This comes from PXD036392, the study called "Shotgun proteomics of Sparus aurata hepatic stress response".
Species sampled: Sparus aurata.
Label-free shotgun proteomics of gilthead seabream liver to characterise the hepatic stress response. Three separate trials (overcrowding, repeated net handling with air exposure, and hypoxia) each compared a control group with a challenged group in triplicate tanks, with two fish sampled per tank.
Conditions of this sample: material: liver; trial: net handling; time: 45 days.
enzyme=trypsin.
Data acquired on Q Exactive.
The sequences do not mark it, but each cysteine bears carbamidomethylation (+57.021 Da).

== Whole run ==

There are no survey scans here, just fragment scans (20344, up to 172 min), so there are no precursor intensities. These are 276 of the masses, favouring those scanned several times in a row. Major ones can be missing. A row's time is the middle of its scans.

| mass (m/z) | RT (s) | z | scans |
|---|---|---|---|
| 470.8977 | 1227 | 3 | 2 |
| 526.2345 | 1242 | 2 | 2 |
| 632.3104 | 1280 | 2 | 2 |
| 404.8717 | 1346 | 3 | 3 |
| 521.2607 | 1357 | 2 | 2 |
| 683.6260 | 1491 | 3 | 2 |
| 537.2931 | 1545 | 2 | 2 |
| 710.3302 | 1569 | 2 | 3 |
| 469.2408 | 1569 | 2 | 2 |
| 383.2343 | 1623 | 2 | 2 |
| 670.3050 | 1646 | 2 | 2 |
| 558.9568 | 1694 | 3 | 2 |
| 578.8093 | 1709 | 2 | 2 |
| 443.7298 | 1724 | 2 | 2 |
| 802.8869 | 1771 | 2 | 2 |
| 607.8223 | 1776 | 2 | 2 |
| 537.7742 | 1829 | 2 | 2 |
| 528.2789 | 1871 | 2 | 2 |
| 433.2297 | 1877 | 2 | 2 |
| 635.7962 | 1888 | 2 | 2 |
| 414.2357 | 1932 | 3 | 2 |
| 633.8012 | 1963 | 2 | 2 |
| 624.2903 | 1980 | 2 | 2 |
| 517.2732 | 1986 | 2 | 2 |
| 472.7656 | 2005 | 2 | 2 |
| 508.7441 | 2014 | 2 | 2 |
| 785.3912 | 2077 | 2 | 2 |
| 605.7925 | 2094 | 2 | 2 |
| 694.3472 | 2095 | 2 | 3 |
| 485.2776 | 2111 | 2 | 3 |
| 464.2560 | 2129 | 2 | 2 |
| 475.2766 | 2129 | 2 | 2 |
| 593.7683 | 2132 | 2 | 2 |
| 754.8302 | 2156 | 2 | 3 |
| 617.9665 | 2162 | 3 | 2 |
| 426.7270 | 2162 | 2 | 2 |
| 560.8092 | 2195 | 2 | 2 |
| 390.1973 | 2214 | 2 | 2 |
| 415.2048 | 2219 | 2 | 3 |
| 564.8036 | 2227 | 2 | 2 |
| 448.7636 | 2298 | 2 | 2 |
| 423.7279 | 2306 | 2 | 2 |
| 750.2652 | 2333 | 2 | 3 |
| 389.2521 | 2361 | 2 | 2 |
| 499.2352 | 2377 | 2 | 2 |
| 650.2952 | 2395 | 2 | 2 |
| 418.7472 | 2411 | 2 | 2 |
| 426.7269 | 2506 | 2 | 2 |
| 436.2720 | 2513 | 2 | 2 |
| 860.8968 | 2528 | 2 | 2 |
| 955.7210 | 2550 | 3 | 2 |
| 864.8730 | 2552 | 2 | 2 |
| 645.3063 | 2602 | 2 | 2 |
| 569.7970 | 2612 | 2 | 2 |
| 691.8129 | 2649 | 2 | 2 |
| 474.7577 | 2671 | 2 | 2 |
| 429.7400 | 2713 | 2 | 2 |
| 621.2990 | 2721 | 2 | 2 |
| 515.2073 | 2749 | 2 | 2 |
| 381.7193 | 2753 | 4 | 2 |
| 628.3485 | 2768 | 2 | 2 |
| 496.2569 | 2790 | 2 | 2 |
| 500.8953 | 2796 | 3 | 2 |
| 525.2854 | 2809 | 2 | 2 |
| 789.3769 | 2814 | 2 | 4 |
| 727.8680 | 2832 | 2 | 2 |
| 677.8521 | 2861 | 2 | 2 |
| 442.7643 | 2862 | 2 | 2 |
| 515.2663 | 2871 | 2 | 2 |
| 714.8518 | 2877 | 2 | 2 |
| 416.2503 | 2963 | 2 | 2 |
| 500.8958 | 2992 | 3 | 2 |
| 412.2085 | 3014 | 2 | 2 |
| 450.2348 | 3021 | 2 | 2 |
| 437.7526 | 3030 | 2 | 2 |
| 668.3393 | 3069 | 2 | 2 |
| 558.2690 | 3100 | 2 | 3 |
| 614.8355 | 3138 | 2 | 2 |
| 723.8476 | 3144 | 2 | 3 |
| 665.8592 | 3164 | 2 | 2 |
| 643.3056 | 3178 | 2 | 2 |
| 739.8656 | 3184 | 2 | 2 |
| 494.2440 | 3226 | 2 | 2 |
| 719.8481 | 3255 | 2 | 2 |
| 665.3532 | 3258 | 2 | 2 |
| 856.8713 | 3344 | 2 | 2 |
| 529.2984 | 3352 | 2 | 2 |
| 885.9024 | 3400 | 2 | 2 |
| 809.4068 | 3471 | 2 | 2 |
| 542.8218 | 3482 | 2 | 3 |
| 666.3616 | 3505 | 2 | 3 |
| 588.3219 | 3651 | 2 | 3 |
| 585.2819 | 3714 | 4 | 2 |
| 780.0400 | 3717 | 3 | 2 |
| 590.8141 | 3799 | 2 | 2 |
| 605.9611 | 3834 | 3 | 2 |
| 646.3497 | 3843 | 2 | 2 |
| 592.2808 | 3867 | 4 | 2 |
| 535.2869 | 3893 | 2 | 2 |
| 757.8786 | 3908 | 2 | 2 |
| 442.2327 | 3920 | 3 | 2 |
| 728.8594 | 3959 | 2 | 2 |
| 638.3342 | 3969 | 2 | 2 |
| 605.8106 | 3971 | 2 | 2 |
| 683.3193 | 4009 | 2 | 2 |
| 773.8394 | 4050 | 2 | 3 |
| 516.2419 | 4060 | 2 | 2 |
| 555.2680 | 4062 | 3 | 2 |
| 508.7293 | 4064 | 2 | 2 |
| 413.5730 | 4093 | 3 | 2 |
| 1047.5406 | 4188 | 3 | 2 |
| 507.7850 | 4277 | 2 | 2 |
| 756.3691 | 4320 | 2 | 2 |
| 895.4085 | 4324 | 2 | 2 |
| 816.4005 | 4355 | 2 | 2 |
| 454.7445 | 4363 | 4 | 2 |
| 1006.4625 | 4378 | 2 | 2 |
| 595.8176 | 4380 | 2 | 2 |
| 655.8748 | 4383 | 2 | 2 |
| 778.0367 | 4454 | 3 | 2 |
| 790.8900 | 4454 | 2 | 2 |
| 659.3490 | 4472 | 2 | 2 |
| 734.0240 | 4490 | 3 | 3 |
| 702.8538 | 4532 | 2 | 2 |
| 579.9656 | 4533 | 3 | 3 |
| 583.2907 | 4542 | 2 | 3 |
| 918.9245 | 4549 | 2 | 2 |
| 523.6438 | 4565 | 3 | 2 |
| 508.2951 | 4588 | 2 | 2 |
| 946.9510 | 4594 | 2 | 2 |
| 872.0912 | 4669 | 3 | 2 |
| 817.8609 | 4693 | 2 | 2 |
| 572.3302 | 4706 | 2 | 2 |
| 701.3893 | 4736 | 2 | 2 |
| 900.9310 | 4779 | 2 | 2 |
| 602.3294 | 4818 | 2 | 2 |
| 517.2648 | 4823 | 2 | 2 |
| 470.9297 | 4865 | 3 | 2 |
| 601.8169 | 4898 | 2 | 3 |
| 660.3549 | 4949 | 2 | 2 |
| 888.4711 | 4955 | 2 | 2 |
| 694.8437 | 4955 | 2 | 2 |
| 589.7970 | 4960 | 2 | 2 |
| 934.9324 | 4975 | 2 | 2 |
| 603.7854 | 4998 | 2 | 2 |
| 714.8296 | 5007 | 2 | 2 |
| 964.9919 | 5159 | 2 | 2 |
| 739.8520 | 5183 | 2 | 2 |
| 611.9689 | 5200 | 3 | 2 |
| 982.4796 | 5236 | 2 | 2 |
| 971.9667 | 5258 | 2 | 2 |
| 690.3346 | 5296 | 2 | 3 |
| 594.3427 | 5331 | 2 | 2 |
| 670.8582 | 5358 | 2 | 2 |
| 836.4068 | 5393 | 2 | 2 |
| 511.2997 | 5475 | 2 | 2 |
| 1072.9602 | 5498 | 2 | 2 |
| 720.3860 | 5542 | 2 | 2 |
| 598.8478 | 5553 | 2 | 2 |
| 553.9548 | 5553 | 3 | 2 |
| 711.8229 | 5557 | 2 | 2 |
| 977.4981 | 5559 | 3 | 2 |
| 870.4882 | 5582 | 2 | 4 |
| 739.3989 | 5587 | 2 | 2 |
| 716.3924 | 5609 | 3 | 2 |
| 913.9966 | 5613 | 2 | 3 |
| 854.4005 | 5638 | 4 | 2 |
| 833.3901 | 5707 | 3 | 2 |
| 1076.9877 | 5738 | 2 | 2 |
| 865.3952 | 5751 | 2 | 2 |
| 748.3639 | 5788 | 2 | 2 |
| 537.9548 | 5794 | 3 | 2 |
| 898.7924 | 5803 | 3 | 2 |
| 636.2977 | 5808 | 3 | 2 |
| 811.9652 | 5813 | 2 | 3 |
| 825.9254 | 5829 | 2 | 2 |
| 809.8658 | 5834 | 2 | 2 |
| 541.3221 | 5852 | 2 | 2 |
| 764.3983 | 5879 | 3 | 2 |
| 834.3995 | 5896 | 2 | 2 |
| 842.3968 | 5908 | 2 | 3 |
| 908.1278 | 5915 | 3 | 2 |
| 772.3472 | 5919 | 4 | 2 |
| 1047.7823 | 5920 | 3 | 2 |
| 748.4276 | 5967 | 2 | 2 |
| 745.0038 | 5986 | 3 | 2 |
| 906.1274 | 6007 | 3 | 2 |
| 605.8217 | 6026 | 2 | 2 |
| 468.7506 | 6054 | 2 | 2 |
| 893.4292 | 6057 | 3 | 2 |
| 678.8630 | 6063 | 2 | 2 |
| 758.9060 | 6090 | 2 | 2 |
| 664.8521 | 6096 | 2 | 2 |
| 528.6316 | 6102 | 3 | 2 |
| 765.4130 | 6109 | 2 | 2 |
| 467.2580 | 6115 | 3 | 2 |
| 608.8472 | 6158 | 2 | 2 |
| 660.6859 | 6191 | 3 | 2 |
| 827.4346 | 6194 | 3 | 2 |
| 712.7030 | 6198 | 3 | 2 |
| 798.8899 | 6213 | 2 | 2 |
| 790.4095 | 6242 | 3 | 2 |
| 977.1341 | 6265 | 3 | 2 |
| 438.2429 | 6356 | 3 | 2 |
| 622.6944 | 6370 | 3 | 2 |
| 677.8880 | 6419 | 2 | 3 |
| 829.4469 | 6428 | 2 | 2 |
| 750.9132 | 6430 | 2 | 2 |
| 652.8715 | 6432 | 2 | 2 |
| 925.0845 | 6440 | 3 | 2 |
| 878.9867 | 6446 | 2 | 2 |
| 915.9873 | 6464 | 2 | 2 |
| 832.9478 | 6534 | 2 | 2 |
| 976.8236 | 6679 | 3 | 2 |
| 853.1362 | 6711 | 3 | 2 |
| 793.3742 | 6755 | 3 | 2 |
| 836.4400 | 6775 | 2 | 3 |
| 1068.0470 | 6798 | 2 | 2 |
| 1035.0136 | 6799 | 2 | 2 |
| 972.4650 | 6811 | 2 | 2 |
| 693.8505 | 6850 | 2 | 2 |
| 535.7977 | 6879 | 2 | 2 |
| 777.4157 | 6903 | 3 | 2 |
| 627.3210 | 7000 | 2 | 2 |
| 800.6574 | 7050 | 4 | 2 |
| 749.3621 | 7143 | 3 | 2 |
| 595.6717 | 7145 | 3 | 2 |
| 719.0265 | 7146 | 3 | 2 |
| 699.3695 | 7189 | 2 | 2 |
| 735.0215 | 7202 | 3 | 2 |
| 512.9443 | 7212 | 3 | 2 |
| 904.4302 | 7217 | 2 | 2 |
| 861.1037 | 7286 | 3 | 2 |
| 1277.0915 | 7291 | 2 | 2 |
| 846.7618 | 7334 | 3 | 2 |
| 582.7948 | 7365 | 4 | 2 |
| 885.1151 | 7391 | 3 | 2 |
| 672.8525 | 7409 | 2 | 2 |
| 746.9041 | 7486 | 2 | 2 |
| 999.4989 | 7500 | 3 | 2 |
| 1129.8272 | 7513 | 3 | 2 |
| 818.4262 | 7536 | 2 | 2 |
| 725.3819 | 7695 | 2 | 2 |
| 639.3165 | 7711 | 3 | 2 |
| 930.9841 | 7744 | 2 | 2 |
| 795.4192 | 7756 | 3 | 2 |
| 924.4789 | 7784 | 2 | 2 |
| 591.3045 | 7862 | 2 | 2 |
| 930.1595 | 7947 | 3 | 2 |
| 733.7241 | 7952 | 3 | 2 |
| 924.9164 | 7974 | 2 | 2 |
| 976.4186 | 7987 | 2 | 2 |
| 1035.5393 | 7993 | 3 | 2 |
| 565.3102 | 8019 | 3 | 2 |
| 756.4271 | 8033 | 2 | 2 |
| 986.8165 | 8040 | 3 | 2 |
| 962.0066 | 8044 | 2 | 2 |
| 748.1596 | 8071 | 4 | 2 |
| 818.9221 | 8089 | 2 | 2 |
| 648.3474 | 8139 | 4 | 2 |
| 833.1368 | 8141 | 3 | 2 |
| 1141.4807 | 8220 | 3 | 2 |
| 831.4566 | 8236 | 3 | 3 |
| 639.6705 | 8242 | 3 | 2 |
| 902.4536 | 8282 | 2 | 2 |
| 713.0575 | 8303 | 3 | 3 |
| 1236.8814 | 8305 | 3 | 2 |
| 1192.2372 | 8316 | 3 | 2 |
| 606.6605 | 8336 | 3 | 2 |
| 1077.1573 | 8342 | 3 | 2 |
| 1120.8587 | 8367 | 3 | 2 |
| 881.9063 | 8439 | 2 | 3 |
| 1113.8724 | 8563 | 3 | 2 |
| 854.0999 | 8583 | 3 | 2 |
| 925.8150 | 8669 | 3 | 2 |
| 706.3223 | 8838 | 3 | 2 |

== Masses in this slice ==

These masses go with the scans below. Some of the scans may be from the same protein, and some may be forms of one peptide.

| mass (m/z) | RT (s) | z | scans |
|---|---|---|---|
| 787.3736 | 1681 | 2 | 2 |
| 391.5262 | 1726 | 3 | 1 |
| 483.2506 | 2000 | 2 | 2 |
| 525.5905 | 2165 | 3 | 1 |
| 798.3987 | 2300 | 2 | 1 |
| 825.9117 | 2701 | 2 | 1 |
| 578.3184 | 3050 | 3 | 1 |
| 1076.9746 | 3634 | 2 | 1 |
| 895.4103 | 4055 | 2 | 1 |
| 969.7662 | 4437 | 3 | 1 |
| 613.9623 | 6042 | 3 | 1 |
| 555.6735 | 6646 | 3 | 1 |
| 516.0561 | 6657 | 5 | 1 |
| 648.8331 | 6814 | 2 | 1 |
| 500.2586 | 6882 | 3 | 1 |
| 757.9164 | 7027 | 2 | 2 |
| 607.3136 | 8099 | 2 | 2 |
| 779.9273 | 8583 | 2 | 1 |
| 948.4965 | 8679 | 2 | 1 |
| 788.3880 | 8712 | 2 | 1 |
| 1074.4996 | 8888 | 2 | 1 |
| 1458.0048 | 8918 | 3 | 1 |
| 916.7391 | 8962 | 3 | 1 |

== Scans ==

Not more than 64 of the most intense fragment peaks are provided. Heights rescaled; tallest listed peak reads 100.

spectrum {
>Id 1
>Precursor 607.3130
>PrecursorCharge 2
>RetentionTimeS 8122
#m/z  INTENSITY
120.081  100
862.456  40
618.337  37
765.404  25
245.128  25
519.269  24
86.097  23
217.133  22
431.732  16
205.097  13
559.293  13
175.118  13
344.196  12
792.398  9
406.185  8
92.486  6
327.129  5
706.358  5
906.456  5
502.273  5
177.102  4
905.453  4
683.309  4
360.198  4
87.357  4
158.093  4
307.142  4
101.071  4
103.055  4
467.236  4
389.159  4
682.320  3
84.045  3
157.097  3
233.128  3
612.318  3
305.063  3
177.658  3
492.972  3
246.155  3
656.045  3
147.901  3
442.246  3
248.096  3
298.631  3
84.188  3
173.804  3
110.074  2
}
Ranked matches:
1. FGFPFVICAR - confident, 99%
From: 2-oxo-4-hydroxy-4-carboxy-5-ureidoimidazoline decarboxylase (urad, A0A671TX04)
Fragment assignments:
86.097 immonium L/I
120.081 immonium F
158.093 y1-NH3
175.118 y1
177.102 a2
205.097 b2
217.133 int(FP-CO)
245.128 int(FP)
246.155 y2
344.196 int(PFV)
389.159 y3-NH3
406.185 y3
431.732 y7^2+
519.269 y4
618.337 y5
765.404 y6
862.456 y7

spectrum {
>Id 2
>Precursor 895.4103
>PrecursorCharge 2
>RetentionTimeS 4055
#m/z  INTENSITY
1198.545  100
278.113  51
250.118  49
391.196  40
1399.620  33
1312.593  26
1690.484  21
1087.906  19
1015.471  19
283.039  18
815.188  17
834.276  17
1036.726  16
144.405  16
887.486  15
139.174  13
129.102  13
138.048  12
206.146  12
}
Ranked matches:
1. NYLSNPSYNYEGVNR - probable, 90%
From: Cytoplasmic dynein 1 heavy chain 1 (DYNC1H1, A0A671V6I0)
Fragment assignments:
250.118 a2
278.113 b2
391.196 b3
1198.545 y10
1312.593 y11
1399.620 y12

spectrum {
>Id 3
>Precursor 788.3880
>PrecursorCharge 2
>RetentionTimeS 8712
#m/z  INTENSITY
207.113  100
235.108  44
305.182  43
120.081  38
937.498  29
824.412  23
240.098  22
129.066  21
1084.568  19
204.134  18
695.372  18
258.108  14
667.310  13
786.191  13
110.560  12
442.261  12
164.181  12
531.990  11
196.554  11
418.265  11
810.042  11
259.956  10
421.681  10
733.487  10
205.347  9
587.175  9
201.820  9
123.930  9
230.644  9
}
Ranked matches:
1. SFEQFLENYLTGK - confident, 99%
From: Sulfotransferase (LOC115575713, A0A671Z0V8)
Fragment assignments:
120.081 immonium F
204.134 y2
207.113 a2
235.108 b2
240.098 int(EQ-H2O)
258.108 int(EQ)
305.182 y3
418.265 y4
695.372 y6
824.412 y7
937.498 y8
1084.568 y9

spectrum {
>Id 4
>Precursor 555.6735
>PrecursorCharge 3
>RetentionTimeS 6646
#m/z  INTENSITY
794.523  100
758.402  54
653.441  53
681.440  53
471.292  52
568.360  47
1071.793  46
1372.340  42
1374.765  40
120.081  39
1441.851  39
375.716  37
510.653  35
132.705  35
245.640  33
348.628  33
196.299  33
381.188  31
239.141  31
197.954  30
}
Ranked matches:
1. LRLQGLLLTDAPNKL - probable, 90%
From: 2-oxo-4-hydroxy-4-carboxy-5-ureidoimidazoline decarboxylase (urad, A0A671TX04)
Fragment assignments:
471.292 y4
568.360 b5
653.441 a6
681.440 b6
758.402 y7
794.523 b7

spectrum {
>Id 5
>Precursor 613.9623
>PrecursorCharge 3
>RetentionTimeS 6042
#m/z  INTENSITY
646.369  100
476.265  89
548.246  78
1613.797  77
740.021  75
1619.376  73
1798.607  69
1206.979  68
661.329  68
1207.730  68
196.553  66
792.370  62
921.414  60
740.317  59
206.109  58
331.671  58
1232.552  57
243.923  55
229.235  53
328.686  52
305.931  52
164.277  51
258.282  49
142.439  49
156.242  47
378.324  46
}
Ranked matches:
1. RFDEIMEASDGIMVAR - probable, 90%
From: Pyruvate kinase (PKM, A0A671VT28)
Fragment assignments:
476.265 y4
548.246 b4
646.369 y6
661.329 b5
792.370 b6
921.414 b7

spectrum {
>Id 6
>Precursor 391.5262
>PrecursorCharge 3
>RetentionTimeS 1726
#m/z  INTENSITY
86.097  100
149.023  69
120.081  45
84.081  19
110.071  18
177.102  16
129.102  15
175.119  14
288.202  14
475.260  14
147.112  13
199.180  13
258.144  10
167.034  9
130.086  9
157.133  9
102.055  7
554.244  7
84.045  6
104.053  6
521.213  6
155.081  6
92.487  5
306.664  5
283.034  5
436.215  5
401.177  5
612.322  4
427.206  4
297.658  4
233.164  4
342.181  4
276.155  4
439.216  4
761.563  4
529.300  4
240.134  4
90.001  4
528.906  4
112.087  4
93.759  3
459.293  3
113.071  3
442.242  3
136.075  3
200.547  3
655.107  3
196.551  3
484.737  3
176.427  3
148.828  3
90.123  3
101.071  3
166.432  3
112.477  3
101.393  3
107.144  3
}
Ranked matches:
1. GFPGMAHTGAAR - confident, 99%
From: Peroxisomal trans-2-enoyl-CoA reductase (PECR, A0A671YLE6)
Fragment assignments:
104.053 immonium M
110.071 immonium H
112.087 immonium R-NH3
120.081 immonium F
175.119 y1
177.102 a2
297.658 y6-H2O^2+
306.664 y6^2+
342.181 y7^2+
427.206 y9-H2O^2+
436.215 y9^2+
475.260 y5
484.737 y10^2+
612.322 y6

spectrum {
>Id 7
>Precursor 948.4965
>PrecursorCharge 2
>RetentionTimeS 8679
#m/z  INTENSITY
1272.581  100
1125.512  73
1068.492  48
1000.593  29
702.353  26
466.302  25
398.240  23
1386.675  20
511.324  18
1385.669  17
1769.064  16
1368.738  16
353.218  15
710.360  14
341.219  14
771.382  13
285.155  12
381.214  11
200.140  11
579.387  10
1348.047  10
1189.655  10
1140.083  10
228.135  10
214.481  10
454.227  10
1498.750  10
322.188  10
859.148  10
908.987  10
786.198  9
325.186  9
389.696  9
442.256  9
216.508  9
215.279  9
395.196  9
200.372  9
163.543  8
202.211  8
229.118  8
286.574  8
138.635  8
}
Ranked matches:
1. LGLNLLFGPCTPYQFR - probable, 90%
From: Flavin-containing monooxygenase (LOC115592073, A0A671V0K1)
Fragment assignments:
200.140 int(LN-CO)
228.135 int(LN)
285.155 int(GLN)
322.188 y2
341.219 int(LNL)
381.214 b4-NH3
398.240 b4
511.324 b5
710.360 y5
1068.492 y8
1125.512 y9
1272.581 y10
1385.669 y11
1386.675 y11 M+1
1498.750 y12

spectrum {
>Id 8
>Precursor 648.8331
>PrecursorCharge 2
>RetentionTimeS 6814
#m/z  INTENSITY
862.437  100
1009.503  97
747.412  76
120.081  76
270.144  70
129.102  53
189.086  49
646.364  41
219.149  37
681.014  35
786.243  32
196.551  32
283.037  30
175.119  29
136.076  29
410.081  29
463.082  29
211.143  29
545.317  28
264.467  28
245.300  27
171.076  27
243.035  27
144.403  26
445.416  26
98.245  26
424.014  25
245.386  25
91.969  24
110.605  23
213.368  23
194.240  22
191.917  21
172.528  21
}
Ranked matches:
1. TSVFDTTLAWR - confident, 99%
From: STEAP family member 4 (STEAP4, A0A671TTR3)
Fragment assignments:
120.081 immonium F
171.076 b2-H2O
175.119 y1
189.086 b2
270.144 b3-H2O
545.317 y4
646.364 y5
747.412 y6
862.437 y7
1009.503 y8

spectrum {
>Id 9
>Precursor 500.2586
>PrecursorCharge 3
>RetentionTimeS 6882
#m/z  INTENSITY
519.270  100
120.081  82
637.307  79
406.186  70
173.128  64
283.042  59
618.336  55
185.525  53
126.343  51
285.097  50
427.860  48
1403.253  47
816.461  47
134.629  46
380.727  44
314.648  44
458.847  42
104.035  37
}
Against scan 1, the neutral mass is about 285.14 Da heavier. The peaks in common include that scan's y3, y4 and y5.
Ranked matches:
1. ERFGFPFVICAR - probable, 90%
From: 2-oxo-4-hydroxy-4-carboxy-5-ureidoimidazoline decarboxylase (urad, A0A671TX04)
Fragment assignments:
120.081 immonium F
406.186 y3
519.270 y4
618.336 y5
637.307 b5

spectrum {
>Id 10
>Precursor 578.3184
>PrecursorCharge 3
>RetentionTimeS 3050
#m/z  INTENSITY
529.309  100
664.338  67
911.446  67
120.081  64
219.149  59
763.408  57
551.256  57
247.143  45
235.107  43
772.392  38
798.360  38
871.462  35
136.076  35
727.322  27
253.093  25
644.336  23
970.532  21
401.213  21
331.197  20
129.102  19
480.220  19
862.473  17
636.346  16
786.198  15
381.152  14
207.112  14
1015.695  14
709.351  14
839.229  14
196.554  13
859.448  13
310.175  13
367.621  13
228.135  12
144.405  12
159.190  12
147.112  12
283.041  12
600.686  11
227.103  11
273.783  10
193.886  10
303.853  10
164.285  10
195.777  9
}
Ranked matches:
1. DHGAVALVVVQDPERK - confident, 99%
From: 3-hydroxyanthranilate 3,4-dioxygenase (HAAO, A0A671V7P0)
Fragment assignments:
129.102 y1-H2O
147.112 y1
227.103 int(PE)
228.135 int(VQ)
253.093 b2
381.152 b4
480.220 b5
529.309 y4
551.256 b6
636.346 a7
644.336 y5
664.338 b7
763.408 b8
772.392 y6
862.473 b9
871.462 y7
970.532 y8

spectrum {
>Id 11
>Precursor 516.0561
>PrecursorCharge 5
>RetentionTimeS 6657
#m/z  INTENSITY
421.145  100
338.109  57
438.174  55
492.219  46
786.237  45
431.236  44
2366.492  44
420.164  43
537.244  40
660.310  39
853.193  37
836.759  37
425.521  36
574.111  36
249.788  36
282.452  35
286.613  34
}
Ranked matches:
1. QHDGVQIESPLHTVDFLNDFHK - possible, 60%
2. another sequence or form - possible, 40%
From: Acyl-coenzyme A oxidase (ACOX3, A0A671WKM5), if the peptide is right
Fragment assignments:
420.164 b4-H2O
421.145 b4-NH3
431.236 y3
438.174 b4
537.244 b5
660.310 y5

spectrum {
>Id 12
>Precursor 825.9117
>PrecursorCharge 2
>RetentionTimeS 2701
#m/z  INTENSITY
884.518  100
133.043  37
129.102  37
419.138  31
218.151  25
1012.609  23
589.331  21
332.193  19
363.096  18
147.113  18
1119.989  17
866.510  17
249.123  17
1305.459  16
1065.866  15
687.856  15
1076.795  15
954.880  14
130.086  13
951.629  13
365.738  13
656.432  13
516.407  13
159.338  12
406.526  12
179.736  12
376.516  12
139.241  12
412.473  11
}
Ranked matches:
1. EFCSDKPVVGSLNAK - confident, 99%
From: Acyl-coenzyme A oxidase (ACOX3, A0A671WKM5)
Fragment assignments:
129.102 y1-H2O
130.086 y1-NH3
133.043 immonium C(cam)
147.113 y1
218.151 y2
249.123 a2
332.193 y3
363.096 int(CSD)
419.138 b3-H2O
589.331 y6
687.856 y13^2+
866.510 y9-H2O
884.518 y9
1012.609 y10

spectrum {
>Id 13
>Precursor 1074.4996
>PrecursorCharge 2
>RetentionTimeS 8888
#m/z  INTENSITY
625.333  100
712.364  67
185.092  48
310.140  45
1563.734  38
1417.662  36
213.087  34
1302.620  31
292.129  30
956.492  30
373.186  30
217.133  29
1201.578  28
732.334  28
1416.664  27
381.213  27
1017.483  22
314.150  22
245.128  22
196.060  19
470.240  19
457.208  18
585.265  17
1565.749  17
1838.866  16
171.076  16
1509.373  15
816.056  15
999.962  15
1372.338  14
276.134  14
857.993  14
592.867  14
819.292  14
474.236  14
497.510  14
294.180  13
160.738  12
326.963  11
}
Ranked matches:
1. DPPFQFNTMNLMSPFSFK - confident, 99%
From: 3-hydroxyanthranilate 3,4-dioxygenase (HAAO, A0A671V7P0)
Fragment assignments:
185.092 a2
213.087 b2
217.133 int(PF-CO)
245.128 int(PF)
276.134 int(FQ)
292.129 b3-H2O
294.180 y2
310.140 b3
373.186 int(PFQ)
381.213 y3
457.208 b4
470.240 int(PPFQ)
585.265 b5
625.333 y5
712.364 y6
732.334 b6
956.492 y8
1201.578 y10
1302.620 y11
1416.664 y12
1417.662 y12 M+1
1563.734 y13
1838.866 y15

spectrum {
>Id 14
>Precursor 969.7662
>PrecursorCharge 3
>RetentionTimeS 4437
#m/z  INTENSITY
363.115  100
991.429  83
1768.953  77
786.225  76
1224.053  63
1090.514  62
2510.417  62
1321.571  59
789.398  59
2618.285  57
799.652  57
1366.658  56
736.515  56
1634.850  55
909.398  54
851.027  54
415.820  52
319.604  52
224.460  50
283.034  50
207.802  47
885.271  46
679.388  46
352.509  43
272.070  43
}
Ranked matches:
1. MACVDASTKDELHMVEVEGQDTEGQK - possible, 60%
2. another sequence or form - possible, 40%
From: Nucleophosmin 1a (npm1a, A0A671TUQ4), if the peptide is right
Fragment assignments:
363.115 b3
909.398 b16^2+
991.429 y9
1090.514 y10
1224.053 b22^2+
1321.571 b12

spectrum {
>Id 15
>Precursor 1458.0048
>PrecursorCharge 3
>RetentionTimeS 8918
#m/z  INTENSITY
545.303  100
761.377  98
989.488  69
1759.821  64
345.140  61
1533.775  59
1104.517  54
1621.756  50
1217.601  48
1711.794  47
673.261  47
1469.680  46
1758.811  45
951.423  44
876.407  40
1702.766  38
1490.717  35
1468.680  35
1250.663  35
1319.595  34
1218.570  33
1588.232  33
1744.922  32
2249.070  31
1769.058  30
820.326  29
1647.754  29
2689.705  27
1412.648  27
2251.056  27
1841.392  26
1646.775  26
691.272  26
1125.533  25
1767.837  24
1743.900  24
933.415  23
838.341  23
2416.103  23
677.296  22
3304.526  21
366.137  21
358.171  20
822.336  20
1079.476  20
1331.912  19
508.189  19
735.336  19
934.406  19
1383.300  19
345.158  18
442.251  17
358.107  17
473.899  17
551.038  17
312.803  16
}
Ranked matches: unidentified

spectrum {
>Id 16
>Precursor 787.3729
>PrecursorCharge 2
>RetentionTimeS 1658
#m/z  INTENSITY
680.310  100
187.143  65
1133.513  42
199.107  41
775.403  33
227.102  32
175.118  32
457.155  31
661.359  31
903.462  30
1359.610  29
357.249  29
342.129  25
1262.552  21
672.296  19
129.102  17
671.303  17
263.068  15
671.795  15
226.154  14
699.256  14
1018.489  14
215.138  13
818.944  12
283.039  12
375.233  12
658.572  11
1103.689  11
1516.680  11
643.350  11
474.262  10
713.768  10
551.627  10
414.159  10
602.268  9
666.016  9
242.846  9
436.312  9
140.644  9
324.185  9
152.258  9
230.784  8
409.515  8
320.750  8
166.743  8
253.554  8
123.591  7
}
Ranked matches:
1. TLPEDDQNGTQTVR - confident, 99%
From: Solute carrier family 38 member 3 (SLC38A3, A0A671XPA6)
Fragment assignments:
175.118 y1
187.143 a2
199.107 int(PE-CO)
215.138 b2
227.102 int(PE)
342.129 int(PED)
375.233 y3
457.155 int(PEDD)
643.350 y6-H2O
661.359 y6
671.303 y12-H2O^2+
671.795 y12-NH3^2+
672.296 y12-NH3^2+ M+1
680.310 y12^2+
699.256 int(PEDDQN)
775.403 y7
903.462 y8
1018.489 y9
1133.513 y10
1262.552 y11
1359.610 y12

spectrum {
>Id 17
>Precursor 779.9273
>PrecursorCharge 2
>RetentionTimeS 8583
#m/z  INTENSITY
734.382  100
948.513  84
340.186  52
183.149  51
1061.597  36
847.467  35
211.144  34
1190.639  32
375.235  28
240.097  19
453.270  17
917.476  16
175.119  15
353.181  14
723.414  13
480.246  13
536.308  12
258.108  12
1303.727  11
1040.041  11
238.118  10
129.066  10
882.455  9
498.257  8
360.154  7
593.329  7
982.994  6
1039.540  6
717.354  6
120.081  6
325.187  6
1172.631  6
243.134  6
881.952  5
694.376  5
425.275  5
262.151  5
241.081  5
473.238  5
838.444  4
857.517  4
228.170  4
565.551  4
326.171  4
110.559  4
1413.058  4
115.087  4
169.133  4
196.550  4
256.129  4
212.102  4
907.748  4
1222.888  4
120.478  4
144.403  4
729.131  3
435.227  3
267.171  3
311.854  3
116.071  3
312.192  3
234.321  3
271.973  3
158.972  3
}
Ranked matches:
1. GTPLEITLPFDLSR - confident, 99%
From: Leukotriene A(4) hydrolase (LTA4H, A0A671UFN3)
Fragment assignments:
120.081 immonium F
175.119 y1
183.149 int(PL-CO)
211.144 int(PL)
238.118 b3-H2O
243.134 int(LE)
256.129 b3
262.151 y2
312.192 int(TPL)
340.186 int(PLE)
360.154 int(PFD)
375.235 y3
425.275 int(ITLP)
453.270 int(PLEI)
473.238 y4-NH3
480.246 b5-H2O
498.257 b5
593.329 b6-H2O
694.376 b7-H2O
717.354 y6-NH3
734.382 y6
847.467 y7
948.513 y8
1061.597 y9
1172.631 y10-H2O
1190.639 y10
1303.727 y11

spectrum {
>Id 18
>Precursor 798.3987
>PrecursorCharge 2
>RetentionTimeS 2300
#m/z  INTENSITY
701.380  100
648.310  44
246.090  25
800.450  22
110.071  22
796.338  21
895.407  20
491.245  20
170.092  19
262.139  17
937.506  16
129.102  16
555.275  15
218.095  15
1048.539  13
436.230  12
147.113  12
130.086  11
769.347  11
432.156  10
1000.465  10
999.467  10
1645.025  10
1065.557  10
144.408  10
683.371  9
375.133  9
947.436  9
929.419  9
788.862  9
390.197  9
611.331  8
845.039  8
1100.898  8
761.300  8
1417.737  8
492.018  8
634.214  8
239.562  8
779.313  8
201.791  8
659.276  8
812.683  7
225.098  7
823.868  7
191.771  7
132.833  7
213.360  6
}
Ranked matches:
1. NMEGVQHVPLTQDK - confident, 99%
From: Proteasome subunit beta (PSMB1, A0A671U3W2)
Fragment assignments:
110.071 immonium H
129.102 y1-H2O
130.086 y1-NH3
147.113 y1
218.095 a2
246.090 b2
262.139 y2
375.133 b3
390.197 y3
432.156 b4
491.245 y4
555.275 int(PLTQD)
611.331 y11^2+
659.276 b6
683.371 y6-H2O
701.380 y6
779.313 b7-NH3
796.338 b7
800.450 y7
895.407 b8
937.506 y8
1048.539 y9-NH3
1065.557 y9

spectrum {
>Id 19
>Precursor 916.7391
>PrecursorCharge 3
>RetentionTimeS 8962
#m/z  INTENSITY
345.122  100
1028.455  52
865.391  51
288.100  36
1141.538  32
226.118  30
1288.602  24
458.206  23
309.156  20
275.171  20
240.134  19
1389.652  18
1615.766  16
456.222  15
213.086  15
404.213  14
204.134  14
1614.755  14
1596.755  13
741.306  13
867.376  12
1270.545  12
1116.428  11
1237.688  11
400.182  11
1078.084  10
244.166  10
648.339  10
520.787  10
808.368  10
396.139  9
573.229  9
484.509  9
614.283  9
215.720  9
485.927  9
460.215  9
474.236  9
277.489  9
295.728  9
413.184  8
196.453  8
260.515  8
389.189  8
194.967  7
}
Ranked matches:
1. [+42.0106]-MNGLDEETMAPQTFLYGCMLEAGK - confident, 99%
From: Nucleophosmin 1a (npm1a, A0A671TUQ4)
Fragment assignments:
204.134 y2
226.118 int(PQ)
275.171 y3
288.100 b2
345.122 b3
400.182 int(NGLD)
404.213 y4
458.206 b4
474.236 int(PQTF)
573.229 b5
648.339 y6
808.368 y7
865.391 y8
1028.455 y9
1116.428 b10-H2O
1141.538 y10
1288.602 y11
1389.652 y12
1596.755 y14-H2O
1614.755 y14
1615.766 y14 M+1

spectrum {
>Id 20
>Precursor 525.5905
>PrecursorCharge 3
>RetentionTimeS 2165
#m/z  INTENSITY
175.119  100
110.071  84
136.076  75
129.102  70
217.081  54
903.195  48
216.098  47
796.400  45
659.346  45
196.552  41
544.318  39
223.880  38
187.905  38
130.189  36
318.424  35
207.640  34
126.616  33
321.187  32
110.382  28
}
Ranked matches:
1. TNTYDAIHGQAIDR - probable, 90%
From: Carnitine O-acetyltransferase (CRAT, A0A671UIP2)
Fragment assignments:
110.071 immonium H
136.076 immonium Y
175.119 y1
216.098 b2
659.346 y6
796.400 y7

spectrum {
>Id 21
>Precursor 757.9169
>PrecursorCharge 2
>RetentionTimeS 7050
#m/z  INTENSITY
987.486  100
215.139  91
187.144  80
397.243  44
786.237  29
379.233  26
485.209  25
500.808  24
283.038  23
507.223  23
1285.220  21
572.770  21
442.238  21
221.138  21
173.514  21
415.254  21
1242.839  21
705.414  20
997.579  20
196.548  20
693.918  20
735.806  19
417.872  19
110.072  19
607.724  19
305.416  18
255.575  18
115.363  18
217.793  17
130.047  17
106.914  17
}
Ranked matches:
1. TLLSLPGVQVGDMGK - probable, 90%
From: Acyl-coenzyme A oxidase (ACOX3, A0A671WKM5)
Fragment assignments:
187.144 a2
215.139 b2
397.243 b4-H2O
415.254 b4
507.223 y5
987.486 y10

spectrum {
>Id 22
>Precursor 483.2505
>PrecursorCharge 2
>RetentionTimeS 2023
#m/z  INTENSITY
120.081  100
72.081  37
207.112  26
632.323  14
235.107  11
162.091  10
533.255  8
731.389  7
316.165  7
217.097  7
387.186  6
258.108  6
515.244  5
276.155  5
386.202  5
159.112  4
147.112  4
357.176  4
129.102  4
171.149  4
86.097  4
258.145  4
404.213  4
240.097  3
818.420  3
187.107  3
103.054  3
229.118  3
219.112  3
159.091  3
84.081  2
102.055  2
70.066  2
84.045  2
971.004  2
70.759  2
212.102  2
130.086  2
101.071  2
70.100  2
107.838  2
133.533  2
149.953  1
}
Ranked matches:
1. FSLESTPGK - possible, 40%
2. another sequence or form - possible, 60%
From: Ig-like domain-containing protein (A0A671XVM1), if the peptide is right
Fragment assignments:
70.066 immonium P
84.045 immonium E-H2O
84.081 immonium K-NH3
86.097 immonium L/I
102.055 immonium E
120.081 immonium F
129.102 y1-H2O
130.086 y1-NH3
147.112 y1
187.107 y2-NH3
207.112 a2
217.097 b2-H2O
235.107 b2
731.389 y7
818.420 y8

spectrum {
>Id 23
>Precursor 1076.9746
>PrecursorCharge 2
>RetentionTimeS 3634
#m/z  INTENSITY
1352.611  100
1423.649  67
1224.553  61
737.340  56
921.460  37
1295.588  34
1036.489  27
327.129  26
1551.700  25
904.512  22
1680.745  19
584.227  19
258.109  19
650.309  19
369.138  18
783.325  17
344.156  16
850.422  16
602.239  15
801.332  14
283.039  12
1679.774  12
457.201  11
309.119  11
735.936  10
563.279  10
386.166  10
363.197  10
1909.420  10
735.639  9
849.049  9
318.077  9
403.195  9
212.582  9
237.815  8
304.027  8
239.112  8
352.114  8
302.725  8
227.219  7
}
Ranked matches:
1. ESQQEQAGAGMDALSSAETSR - confident, 99%
From: 2-oxo-4-hydroxy-4-carboxy-5-ureidoimidazoline decarboxylase (urad, A0A671TX04)
Fragment assignments:
258.109 int(QE)
327.129 b3-H2O
344.156 int(SQQ)
363.197 y3
386.166 int(QQE)
457.201 int(QEQA)
563.279 y5
584.227 b5-H2O
602.239 b5
650.309 y6
737.340 y7
783.325 b7-H2O
801.332 b7
850.422 y8
921.460 y9
1036.489 y10
1224.553 y12
1295.588 y13
1352.611 y14
1423.649 y15
1551.700 y16
1680.745 y17

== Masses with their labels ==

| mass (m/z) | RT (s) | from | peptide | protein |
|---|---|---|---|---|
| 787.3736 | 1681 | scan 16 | TLPEDDQNGTQTVR | SLC38A3 |
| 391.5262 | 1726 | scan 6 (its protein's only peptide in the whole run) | GFPGMAHTGAAR | PECR (rests on one peptide) |
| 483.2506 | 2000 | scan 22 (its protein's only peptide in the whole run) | FSLESTPGK (only a guess) | Ig-like domain-containing protein (A0A671XVM1), if the peptide is right (rests on one peptide) |
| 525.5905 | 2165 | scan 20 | TNTYDAIHGQAIDR | CRAT |
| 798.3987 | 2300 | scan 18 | NMEGVQHVPLTQDK | PSMB1 |
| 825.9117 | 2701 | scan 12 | EFCSDKPVVGSLNAK | ACOX3 |
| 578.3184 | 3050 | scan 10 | DHGAVALVVVQDPERK | HAAO |
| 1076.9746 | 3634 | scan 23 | ESQQEQAGAGMDALSSAETSR | urad |
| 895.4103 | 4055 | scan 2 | NYLSNPSYNYEGVNR | DYNC1H1 |
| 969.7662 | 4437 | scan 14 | MACVDASTKDELHMVEVEGQDTEGQK (uncertain) | npm1a, if the peptide is right |
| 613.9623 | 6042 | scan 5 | RFDEIMEASDGIMVAR | PKM |
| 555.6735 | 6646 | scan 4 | LRLQGLLLTDAPNKL | urad |
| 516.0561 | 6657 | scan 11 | QHDGVQIESPLHTVDFLNDFHK (uncertain) | ACOX3, if the peptide is right |
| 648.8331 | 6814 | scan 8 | TSVFDTTLAWR | STEAP4 |
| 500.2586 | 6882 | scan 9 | ERFGFPFVICAR | urad |
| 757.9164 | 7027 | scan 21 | TLLSLPGVQVGDMGK | ACOX3 |
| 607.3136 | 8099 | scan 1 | FGFPFVICAR | urad |
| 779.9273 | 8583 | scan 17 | GTPLEITLPFDLSR | LTA4H |
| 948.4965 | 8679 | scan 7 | LGLNLLFGPCTPYQFR | Flavin-containing monooxygenase (A0A671V0K1) |
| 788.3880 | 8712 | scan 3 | SFEQFLENYLTGK | Sulfotransferase (A0A671Z0V8) |
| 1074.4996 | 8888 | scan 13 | DPPFQFNTMNLMSPFSFK | HAAO |
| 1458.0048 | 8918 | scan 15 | unknown | - |
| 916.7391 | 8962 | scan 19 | [+42.0106]-MNGLDEETMAPQTFLYGCMLEAGK | npm1a |

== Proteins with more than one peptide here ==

- Scans 1, 4, 9 and 23: 4 peptides of 2-oxo-4-hydroxy-4-carboxy-5-ureidoimidazoline decarboxylase (urad, A0A671TX04). These scans cover residues 83-103, 113-124 and 160-174 of its 174 residues.
- Scans 10 and 13: 2 peptides of 3-hydroxyanthranilate 3,4-dioxygenase (HAAO, A0A671V7P0). These scans cover residues 170-187 and 270-285 of its 287 residues.
- Scans 12 and 21: 2 peptides of Acyl-coenzyme A oxidase (ACOX3, A0A671WKM5). These scans cover residues 242-256 and 692-706 of its 707 residues. Scan 11 may belong here too.